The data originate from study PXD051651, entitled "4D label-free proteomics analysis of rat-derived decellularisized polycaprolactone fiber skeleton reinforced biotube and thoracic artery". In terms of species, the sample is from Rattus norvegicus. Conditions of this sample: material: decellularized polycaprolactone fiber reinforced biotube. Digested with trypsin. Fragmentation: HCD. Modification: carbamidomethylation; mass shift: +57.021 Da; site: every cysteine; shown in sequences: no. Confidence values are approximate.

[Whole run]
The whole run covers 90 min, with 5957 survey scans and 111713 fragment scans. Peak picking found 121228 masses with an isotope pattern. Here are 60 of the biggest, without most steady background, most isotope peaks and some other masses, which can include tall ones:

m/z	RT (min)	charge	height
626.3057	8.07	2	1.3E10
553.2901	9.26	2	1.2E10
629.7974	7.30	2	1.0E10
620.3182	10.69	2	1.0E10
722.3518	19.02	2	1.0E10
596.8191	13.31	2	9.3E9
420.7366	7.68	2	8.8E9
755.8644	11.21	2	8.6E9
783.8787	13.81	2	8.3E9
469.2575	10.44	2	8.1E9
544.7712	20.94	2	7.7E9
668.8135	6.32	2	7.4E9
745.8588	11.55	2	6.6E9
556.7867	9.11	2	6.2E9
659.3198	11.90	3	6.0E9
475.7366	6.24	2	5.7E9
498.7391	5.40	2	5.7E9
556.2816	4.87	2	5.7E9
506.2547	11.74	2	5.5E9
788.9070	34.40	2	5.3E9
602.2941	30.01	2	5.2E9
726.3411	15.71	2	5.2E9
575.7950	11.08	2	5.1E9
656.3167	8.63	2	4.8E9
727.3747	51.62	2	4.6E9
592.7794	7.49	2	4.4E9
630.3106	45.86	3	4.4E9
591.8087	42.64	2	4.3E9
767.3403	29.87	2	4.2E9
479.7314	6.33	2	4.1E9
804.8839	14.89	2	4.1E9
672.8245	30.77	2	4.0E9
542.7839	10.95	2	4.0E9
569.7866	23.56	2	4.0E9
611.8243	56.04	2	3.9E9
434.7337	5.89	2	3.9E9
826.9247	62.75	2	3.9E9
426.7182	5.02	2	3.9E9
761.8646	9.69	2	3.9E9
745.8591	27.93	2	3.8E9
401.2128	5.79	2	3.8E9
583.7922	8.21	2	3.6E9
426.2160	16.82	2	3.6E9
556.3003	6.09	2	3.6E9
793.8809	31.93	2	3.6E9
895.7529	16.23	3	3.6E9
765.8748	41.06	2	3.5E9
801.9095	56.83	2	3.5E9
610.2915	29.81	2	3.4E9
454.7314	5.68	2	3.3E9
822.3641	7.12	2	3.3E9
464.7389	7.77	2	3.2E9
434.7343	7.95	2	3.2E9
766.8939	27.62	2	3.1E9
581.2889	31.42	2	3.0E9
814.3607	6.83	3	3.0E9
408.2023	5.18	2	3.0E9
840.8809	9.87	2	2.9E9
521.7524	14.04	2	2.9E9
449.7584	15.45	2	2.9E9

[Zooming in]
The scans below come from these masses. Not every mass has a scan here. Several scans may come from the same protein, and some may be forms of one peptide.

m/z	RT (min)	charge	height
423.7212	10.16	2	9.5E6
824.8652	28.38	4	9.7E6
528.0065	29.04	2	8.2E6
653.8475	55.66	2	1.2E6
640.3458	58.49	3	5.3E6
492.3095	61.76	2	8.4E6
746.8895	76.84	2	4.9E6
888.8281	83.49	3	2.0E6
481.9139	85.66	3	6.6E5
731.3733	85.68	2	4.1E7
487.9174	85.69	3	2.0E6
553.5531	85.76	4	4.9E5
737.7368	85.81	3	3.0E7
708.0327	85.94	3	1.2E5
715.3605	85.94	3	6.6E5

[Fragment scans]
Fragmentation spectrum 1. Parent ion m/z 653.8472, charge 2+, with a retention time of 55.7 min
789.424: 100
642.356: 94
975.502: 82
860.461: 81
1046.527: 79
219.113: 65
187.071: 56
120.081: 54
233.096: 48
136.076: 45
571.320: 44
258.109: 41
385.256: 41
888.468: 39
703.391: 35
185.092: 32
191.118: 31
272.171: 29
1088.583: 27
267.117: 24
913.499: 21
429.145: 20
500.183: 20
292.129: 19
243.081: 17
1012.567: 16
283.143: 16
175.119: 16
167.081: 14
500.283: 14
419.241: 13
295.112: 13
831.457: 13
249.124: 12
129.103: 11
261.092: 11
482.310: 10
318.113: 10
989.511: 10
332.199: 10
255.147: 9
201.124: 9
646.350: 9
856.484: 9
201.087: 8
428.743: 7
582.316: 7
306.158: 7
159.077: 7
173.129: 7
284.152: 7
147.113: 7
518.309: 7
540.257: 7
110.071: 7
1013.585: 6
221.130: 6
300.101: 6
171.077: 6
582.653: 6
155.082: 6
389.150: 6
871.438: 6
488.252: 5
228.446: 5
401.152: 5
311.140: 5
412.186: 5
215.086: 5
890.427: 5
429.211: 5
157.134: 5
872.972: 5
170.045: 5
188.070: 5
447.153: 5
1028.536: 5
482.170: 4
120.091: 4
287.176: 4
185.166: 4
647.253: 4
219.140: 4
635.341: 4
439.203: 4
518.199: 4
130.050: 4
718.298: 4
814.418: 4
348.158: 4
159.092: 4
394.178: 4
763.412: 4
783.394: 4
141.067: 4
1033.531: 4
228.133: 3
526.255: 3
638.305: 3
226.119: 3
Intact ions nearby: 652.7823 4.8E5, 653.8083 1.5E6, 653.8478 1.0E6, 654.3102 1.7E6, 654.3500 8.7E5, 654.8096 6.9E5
Candidate sequences:
1. FALSGQGQVLMR, probability 0.99
Protein: Extended synaptotagmin-1 (Esyt1, Q9Z1X1)
Assignments:
y1: 175.119
y2: 306.158
y3: 419.241
y4: 518.309
y6: 703.391
y7: 831.457
y9: 975.502
y9^2+: 488.252
y10: 1088.583
b2: 219.113
b3: 332.199
b9: 888.468
y7-NH3: 814.418
y11-H2O^2+: 571.320
b9-NH3: 871.438
a2: 191.118
a9: 860.461
immonium F: 120.081

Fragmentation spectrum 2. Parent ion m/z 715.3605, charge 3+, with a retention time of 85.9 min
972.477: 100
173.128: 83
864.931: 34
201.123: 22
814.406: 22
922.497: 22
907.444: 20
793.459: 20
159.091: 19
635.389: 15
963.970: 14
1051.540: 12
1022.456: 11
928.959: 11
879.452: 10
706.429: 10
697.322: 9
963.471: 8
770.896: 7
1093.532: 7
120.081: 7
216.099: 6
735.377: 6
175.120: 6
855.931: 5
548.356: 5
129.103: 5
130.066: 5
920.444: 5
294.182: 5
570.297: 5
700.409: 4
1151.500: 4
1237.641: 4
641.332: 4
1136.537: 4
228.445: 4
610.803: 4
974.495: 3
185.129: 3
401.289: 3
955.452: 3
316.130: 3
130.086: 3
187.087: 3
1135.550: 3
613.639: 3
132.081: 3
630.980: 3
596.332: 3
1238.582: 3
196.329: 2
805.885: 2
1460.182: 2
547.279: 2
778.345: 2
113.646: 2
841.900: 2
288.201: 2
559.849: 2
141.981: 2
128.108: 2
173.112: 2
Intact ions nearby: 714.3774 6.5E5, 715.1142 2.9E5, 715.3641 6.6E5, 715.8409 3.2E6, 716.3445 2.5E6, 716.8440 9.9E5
Candidate sequences: no peptide assigned

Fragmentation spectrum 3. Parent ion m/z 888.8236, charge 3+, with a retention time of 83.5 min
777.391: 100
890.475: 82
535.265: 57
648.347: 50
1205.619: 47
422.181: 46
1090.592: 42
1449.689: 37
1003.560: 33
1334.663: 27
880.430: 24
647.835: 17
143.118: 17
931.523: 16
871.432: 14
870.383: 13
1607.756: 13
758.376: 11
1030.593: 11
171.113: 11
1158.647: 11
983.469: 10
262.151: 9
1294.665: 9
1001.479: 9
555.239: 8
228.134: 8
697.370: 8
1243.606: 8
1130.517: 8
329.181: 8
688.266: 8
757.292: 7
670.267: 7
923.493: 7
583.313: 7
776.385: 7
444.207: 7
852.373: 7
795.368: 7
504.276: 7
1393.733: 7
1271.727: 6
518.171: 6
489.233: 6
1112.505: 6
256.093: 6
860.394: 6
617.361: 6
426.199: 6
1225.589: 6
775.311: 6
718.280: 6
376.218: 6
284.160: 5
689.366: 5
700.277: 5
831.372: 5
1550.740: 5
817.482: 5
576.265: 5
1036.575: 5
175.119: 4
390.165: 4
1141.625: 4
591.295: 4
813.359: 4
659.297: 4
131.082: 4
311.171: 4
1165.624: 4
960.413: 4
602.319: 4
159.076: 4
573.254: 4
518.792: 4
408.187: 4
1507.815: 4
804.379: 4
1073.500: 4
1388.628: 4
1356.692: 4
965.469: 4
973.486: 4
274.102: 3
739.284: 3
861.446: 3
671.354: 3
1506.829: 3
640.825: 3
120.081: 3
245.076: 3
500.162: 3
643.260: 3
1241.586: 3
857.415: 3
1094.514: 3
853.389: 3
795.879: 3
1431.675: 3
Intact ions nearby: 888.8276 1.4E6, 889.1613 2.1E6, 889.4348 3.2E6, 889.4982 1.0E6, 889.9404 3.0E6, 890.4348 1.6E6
Candidate sequences:
1. LSPRPTAAELEEVLQVNSLIQTQK, probability 0.90
Protein: Extended synaptotagmin-1 (Esyt1, Q9Z1X1)
Assignments:
y3: 376.218
y4: 504.276
y5: 617.361
y7: 817.482
y8: 931.523
y9: 1030.593
y10: 1158.647
y11: 1271.727
b9: 923.493
b10: 1036.575
b10^2+: 518.792
b11: 1165.624
b11^2+: 583.313
b12: 1294.665
b12^2+: 647.835
b13: 1393.733
b13^2+: 697.370
b14: 1506.829
y10-NH3: 1141.625
Likely also present: GLGTDEDSLIEIICSR/2 at m/z 889.43, with b2 171.113, y1 175.119, b3 228.134, y2 262.151, b4 329.181, y3 422.181, b5 444.207, y4 535.265, b6 573.254, y5 648.347, b8 775.311, y6 777.391, y7 890.475, b10 1001.479, y8 1003.560, y9 1090.592, b11 1130.517, y10 1205.619, b12 1243.606, y11 1334.663, b13 1356.692, y12 1449.689, y13 1550.740, y14 1607.756

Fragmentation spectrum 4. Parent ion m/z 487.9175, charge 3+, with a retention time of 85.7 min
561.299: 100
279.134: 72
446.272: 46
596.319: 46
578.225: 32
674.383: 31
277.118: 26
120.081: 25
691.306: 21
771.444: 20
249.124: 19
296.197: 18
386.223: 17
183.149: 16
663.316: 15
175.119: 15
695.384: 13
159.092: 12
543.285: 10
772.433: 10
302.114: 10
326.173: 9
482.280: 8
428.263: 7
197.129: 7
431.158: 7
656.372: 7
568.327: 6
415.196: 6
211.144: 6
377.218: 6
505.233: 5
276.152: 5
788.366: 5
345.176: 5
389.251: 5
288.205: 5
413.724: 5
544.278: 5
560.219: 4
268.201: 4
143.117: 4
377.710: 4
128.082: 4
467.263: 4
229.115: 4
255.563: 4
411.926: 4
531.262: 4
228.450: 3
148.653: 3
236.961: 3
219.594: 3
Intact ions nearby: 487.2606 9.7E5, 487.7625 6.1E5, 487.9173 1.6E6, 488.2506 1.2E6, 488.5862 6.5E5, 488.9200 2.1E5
Candidate sequences:
1. FEWDLPLDGTLR, probability 0.99
Protein: Extended synaptotagmin-1 (Esyt1, Q9Z1X1)
Assignments:
y1: 175.119
y2: 288.205
y3: 389.251
y4: 446.272
y5: 561.299
y6: 674.383
y7: 771.444
y7^2+: 386.223
b2: 277.118
b4: 578.225
b5: 691.306
b6: 788.366
y4-H2O: 428.263
y5-H2O: 543.285
y5-NH3: 544.278
y6-H2O: 656.372
y7-H2O^2+: 377.218
y7-NH3^2+: 377.710
b4-H2O: 560.219
a2: 249.124
a5: 663.316
LP-CO internal: 183.149
LP internal: 211.144
WD internal: 302.114
DLP internal: 326.173
WDL internal: 415.196
EWD internal: 431.158
immonium F: 120.081
immonium W: 159.092

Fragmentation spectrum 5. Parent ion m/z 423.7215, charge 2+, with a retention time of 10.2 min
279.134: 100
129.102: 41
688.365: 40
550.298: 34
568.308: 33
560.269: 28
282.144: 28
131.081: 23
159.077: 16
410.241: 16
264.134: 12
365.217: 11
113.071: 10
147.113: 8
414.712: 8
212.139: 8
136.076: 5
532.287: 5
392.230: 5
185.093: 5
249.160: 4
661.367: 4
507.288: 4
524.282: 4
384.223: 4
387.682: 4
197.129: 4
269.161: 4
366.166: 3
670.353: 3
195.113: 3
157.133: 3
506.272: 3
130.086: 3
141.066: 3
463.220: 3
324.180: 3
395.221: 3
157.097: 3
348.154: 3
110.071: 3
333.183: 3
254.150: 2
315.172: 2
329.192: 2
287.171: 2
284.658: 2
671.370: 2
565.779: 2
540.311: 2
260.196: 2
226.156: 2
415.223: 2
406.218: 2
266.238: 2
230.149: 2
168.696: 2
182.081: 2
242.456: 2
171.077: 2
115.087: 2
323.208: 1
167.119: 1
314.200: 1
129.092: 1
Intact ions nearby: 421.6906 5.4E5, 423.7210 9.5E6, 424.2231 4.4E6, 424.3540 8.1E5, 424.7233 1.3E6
Candidate sequences:
1. GTKPPSPY, probability 0.99
Protein: Extended synaptotagmin-1 (Esyt1, Q9Z1X1)
Assignments:
y1: 182.081
y2: 279.134
y3: 366.166
y4: 463.220
y5: 560.269
y6: 688.365
b2: 159.077
b3: 287.171
b4: 384.223
b6: 568.308
b6^2+: 284.658
b7^2+: 333.183
y3-H2O: 348.154
y6-H2O: 670.353
b2-H2O: 141.066
b3-H2O: 269.161
b6-H2O: 550.298
b7-H2O^2+: 324.180
a2: 131.081
a6: 540.311
precursor-H2O^2+: 414.712
PS-CO internal: 157.097
PP-CO internal: 167.119
PS internal: 185.093
PP internal: 195.113
TK-H2O internal: 212.139
KP internal: 226.156
TK internal: 230.149
PPS-H2O internal: 264.134
PPS internal: 282.144
KPP internal: 323.208
KPPS internal: 410.241
immonium Y: 136.076

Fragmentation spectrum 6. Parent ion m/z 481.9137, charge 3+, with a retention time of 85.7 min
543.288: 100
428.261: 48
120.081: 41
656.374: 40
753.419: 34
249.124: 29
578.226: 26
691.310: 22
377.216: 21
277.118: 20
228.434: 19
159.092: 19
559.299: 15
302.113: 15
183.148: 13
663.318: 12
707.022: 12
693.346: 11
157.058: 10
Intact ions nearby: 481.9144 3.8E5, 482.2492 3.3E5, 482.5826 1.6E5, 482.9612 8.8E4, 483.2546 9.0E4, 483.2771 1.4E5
Against scan 4, the neutral mass is about 18.01 Da lighter. Recurring here: scan 4's b2, b4 and b5. Moved by the same mass, divided by the ion's charge: scan 4's y4 to 428.261, y5 to 543.288, y6 to 656.374, y7 to 753.419, y7^2+ to 377.216.
Candidate sequences:
1. FEWDLPLDGT[Dehydrated]LR, probability 0.85
Protein: Extended synaptotagmin-1 (Esyt1, Q9Z1X1)
Assignments:
y4: 428.261
y5: 543.288
y6: 656.374
y7: 753.419
y7^2+: 377.216
b2: 277.118
b4: 578.226
b5: 691.310
a2: 249.124
a5: 663.318
WD internal: 302.113
immonium F: 120.081
immonium W: 159.092

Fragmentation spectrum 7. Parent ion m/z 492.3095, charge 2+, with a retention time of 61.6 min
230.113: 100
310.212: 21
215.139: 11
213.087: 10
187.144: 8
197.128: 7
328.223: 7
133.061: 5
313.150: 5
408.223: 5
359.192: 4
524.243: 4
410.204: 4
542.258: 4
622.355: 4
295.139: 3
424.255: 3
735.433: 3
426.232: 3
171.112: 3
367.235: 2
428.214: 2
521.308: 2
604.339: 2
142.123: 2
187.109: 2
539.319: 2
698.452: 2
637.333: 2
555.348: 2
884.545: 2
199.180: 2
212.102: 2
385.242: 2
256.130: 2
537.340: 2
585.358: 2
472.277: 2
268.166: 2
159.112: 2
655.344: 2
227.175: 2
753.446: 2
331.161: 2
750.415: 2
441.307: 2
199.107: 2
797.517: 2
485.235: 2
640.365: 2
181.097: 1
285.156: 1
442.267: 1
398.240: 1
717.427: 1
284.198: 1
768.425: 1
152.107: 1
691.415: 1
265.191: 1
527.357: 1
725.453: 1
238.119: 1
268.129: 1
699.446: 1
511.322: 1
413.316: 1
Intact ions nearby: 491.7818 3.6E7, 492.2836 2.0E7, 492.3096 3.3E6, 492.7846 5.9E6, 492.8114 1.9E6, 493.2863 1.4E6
Candidate sequences:
1. VSVLLLPDK, probability 0.90
Protein: Extended synaptotagmin-1 (Esyt1, Q9Z1X1)
Assignments:
y3: 359.192
y4: 472.277
y5: 585.358
y6: 698.452
y7: 797.517
y8: 884.545
b2: 187.109
b3-H2O: 268.166
a2: 159.112

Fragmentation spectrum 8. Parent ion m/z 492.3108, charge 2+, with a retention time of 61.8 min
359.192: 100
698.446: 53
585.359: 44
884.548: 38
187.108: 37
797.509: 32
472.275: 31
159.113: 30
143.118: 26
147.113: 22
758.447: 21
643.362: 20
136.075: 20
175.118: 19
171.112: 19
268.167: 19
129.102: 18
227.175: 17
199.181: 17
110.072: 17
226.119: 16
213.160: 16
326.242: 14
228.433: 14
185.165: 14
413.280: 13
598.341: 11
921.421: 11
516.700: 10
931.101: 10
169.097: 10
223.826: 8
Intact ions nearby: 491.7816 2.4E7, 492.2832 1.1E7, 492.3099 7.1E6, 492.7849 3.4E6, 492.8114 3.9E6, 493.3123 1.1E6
Same precursor as scan 7 and at about the same time. Recurring here: that scan's b2, y3, y4, y5, y6, y7 and y8.
Candidate sequences:
1. VSVLLLPDK, probability 0.99
Protein: Extended synaptotagmin-1 (Esyt1, Q9Z1X1)
Assignments:
y1: 147.113
y3: 359.192
y4: 472.275
y5: 585.359
y6: 698.446
y7: 797.509
y8: 884.548
b2: 187.108
y1-H2O: 129.102
b2-H2O: 169.097
b3-H2O: 268.167
a2: 159.113
VL-CO internal: 185.165
LL-CO internal: 199.181
VL internal: 213.160
LL internal: 227.175
VLL internal: 326.242

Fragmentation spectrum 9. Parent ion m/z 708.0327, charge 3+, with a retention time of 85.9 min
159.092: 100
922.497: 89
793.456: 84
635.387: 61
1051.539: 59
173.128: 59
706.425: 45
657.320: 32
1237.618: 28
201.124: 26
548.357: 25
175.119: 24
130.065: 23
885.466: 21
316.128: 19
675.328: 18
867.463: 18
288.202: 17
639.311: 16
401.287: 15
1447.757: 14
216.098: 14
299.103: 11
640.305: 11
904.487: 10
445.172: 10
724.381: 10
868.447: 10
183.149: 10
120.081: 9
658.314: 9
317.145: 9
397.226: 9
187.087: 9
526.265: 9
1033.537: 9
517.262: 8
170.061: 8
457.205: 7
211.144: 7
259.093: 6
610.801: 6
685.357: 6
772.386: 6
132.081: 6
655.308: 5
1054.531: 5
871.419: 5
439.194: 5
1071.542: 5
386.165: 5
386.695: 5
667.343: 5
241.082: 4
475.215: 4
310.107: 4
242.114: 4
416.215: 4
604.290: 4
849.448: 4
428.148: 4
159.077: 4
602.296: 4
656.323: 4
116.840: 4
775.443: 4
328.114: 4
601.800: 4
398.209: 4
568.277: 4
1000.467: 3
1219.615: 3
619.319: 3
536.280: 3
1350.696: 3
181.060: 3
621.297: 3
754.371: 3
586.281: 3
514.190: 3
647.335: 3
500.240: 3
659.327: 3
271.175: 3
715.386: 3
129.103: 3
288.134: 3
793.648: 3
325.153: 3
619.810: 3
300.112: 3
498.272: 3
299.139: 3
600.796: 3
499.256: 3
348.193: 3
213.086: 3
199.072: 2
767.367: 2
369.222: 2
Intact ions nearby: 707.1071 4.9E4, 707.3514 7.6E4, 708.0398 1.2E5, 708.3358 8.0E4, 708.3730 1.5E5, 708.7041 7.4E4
Candidate sequences:
1. TVSQTSAPIWEESASFLIR, probability 0.99
Protein: Extended synaptotagmin-1 (Esyt1, Q9Z1X1)
Assignments:
y1: 175.119
y2: 288.202
y3: 401.287
y4: 548.357
y5: 635.387
y6: 706.425
y7: 793.456
y7^2+: 397.226
y8: 922.497
y9: 1051.539
y10: 1237.618
y10^2+: 619.319
y11: 1350.696
y12: 1447.757
y12^2+: 724.381
b2: 201.124
b4: 416.215
b5: 517.262
b6: 604.290
b7: 675.328
b8: 772.386
b9: 885.466
b10: 1071.542
y2-NH3: 271.175
y7-H2O: 775.443
y8-H2O: 904.487
y9-H2O: 1033.537
y10-H2O: 1219.615
y10-NH3^2+: 610.801
y11-NH3^2+: 667.343
y12-H2O^2+: 715.386
b4-H2O: 398.209
b5-H2O: 499.256
b5-NH3: 500.240
b6-H2O: 586.281
b7-H2O: 657.320
b8-H2O: 754.371
b9-H2O: 867.463
b9-NH3: 868.447
b10-NH3: 1054.531
a2: 173.128
a7: 647.335
SA internal: 159.077
PI-CO internal: 183.149
PI internal: 211.144
SQ internal: 216.098
EE-H2O internal: 241.082
EE internal: 259.093
WE-CO internal: 288.134
WE internal: 316.128
SQT internal: 317.145
SFL internal: 348.193
WEE internal: 445.172
PIWE internal: 526.265
PIWEE internal: 655.308
immonium F: 120.081
immonium W: 159.092

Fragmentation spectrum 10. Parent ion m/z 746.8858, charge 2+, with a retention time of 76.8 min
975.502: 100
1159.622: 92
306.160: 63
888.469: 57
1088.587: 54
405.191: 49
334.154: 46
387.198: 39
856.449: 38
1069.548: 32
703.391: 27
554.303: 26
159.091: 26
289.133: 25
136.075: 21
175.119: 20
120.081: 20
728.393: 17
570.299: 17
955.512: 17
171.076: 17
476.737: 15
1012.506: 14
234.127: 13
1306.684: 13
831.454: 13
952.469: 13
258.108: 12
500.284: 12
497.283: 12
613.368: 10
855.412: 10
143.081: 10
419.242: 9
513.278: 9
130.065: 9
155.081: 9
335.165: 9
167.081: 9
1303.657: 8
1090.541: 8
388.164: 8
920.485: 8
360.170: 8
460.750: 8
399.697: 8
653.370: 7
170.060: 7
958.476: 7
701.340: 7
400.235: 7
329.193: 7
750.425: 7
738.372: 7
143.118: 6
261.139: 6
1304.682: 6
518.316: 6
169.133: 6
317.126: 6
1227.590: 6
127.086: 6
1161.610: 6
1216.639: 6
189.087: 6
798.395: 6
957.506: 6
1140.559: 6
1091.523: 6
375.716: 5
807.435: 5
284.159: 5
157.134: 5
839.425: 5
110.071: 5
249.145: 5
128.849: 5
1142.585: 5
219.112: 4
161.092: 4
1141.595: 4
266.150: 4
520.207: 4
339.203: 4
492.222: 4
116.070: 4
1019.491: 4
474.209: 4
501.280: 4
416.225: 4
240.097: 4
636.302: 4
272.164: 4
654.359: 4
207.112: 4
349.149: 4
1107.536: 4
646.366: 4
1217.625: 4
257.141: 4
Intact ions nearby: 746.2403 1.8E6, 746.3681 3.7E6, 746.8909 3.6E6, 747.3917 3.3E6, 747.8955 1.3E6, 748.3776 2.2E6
Against scan 1, the neutral mass is about 186.08 Da heavier. The peaks in common include scan 1's y1, y2, y3, y4, y6, y7, y9 and y10. Shifted by that mass: scan 1's b2 to 405.191 (b3 here).
Candidate sequences:
1. WFALSGQGQVLMR, probability 0.90
Protein: Extended synaptotagmin-1 (Esyt1, Q9Z1X1)
Assignments:
y1: 175.119
y2: 306.160
y3: 419.242
y4: 518.316
y5: 646.366
y6: 703.391
y7: 831.454
y7^2+: 416.225
y8: 888.469
y9: 975.502
y10: 1088.587
y11: 1159.622
y12: 1306.684
b2: 334.154
b3: 405.191
y2-NH3: 289.133
y4-NH3: 501.280
y9-NH3: 958.476
y11-NH3: 1142.585
precursor-NH3^2+: 738.372
FA internal: 219.112
immonium F: 120.081
immonium W: 159.091

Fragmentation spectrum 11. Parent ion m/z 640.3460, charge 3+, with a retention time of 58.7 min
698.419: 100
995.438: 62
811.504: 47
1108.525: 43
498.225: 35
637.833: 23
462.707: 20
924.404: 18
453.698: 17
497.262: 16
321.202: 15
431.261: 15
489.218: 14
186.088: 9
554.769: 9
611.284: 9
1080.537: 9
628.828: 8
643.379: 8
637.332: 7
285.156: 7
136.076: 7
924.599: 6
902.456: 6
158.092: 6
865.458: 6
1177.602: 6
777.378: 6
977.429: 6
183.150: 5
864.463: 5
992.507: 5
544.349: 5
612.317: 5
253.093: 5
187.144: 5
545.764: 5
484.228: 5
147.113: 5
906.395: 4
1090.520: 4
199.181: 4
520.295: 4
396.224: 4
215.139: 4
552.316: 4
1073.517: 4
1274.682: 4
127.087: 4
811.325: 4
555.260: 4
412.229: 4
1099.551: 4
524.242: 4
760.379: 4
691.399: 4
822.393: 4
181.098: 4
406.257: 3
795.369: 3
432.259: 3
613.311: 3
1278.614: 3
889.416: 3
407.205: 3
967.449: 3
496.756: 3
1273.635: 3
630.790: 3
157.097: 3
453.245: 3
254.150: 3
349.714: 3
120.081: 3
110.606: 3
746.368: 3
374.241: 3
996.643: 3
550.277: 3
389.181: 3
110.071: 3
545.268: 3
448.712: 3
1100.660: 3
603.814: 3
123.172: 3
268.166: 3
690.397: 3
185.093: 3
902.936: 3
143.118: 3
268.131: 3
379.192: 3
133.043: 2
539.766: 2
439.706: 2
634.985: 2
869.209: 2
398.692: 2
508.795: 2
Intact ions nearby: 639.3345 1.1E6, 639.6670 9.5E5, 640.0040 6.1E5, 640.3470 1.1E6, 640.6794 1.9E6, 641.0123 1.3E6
Candidate sequences:
1. LTHGDSPSEALIGPLGQVK, probability 0.99
Protein: Extended synaptotagmin-1 (Esyt1, Q9Z1X1)
Assignments:
y1: 147.113
y3: 374.241
y4: 431.261
y5: 544.349
y6^2+: 321.202
y7: 698.419
y7^2+: 349.714
y8: 811.504
y8^2+: 406.257
y9: 924.599
b2: 215.139
b5: 524.242
b6: 611.284
b8: 795.369
b9: 924.404
b9^2+: 462.707
b10: 995.438
b10^2+: 498.225
b11: 1108.525
b11^2+: 554.769
b13: 1278.614
b8-H2O^2+: 389.181
b9-H2O: 906.395
b9-H2O^2+: 453.698
b10-H2O: 977.429
b10-H2O^2+: 489.218
b11-H2O: 1090.520
b11-H2O^2+: 545.764
a2: 187.144
a10: 967.449
a11: 1080.537
SP-CO internal: 157.097
GQ-CO internal: 158.092
SP internal: 185.093
GQ internal: 186.088
IGP internal: 268.166
GQV internal: 285.156
PLGQ internal: 396.224
immonium H: 110.071

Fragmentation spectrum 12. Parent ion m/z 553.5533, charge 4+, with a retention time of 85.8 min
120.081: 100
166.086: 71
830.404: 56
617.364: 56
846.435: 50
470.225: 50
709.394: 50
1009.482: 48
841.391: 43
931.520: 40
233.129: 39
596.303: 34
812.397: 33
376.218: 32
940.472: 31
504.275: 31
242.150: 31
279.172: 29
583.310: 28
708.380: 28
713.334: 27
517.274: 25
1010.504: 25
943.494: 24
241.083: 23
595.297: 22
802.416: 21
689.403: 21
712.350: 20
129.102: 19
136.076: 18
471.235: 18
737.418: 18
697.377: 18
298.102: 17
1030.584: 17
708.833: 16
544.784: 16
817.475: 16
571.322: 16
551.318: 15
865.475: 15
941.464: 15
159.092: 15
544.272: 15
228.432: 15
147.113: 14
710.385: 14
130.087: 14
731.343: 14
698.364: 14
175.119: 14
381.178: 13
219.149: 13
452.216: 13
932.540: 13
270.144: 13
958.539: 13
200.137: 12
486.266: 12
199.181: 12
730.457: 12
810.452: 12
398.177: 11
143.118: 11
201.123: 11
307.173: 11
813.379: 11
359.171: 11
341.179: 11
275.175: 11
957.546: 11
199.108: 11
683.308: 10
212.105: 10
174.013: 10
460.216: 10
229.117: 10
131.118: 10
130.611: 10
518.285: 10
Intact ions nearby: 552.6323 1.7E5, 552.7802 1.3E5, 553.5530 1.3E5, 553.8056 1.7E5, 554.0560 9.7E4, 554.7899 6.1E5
Relative to scan 3, this peptide measures about 453.26 Da lighter. The peaks in common include scan 3's y3, y4, y5, y7, y8 and y9. Shifted by that mass: scan 3's b9 to 470.225 (b5 here), b10 to 583.310 (b6 here), b11 to 712.350 (b7 here), b12 to 841.391 (b8 here), b13 to 940.472 (b9 here).
Candidate sequences:
1. PTAAELEEVLQVNSLIQTQK, probability 0.99
Protein: Extended synaptotagmin-1 (Esyt1, Q9Z1X1)
Assignments:
y1: 147.113
y2: 275.175
y3: 376.218
y4: 504.275
y5: 617.364
y6: 730.457
y7: 817.475
y8: 931.520
y9: 1030.584
b2: 199.108
b3: 270.144
b4: 341.179
b5: 470.225
b6: 583.310
b7: 712.350
b8: 841.391
b9: 940.472
y1-H2O: 129.102
y1-NH3: 130.087
y4-H2O: 486.266
y10-NH3^2+: 571.322
b5-H2O: 452.216
a3: 242.150

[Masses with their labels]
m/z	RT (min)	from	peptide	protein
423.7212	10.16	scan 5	GTKPPSPY	Esyt1
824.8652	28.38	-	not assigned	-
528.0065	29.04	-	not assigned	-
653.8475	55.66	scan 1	FALSGQGQVLMR	Esyt1
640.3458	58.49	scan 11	LTHGDSPSEALIGPLGQVK	Esyt1
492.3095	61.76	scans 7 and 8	VSVLLLPDK	Esyt1
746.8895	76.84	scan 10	WFALSGQGQVLMR	Esyt1
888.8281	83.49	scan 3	LSPRPTAAELEEVLQVNSLIQTQK	Esyt1
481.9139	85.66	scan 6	FEWDLPLDGT[Dehydrated]LR	Esyt1
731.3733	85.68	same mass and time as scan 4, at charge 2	FEWDLPLDGTLR	Esyt1
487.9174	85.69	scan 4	FEWDLPLDGTLR	Esyt1
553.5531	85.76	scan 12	PTAAELEEVLQVNSLIQTQK	Esyt1
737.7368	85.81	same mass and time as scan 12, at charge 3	PTAAELEEVLQVNSLIQTQK	Esyt1
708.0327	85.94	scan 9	TVSQTSAPIWEESASFLIR	Esyt1
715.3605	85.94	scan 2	not assigned	-

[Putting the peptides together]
- Scans 1, 3, 4, 5, 6, 7, 8, 9, 10, 11 and 12: 9 peptides of Extended synaptotagmin-1 (Esyt1, Q9Z1X1). These scans cover residues 757-780, 804-811, 825-843, 883-895, 942-960, 994-1002 and 1025-1036 of its 1088 residues.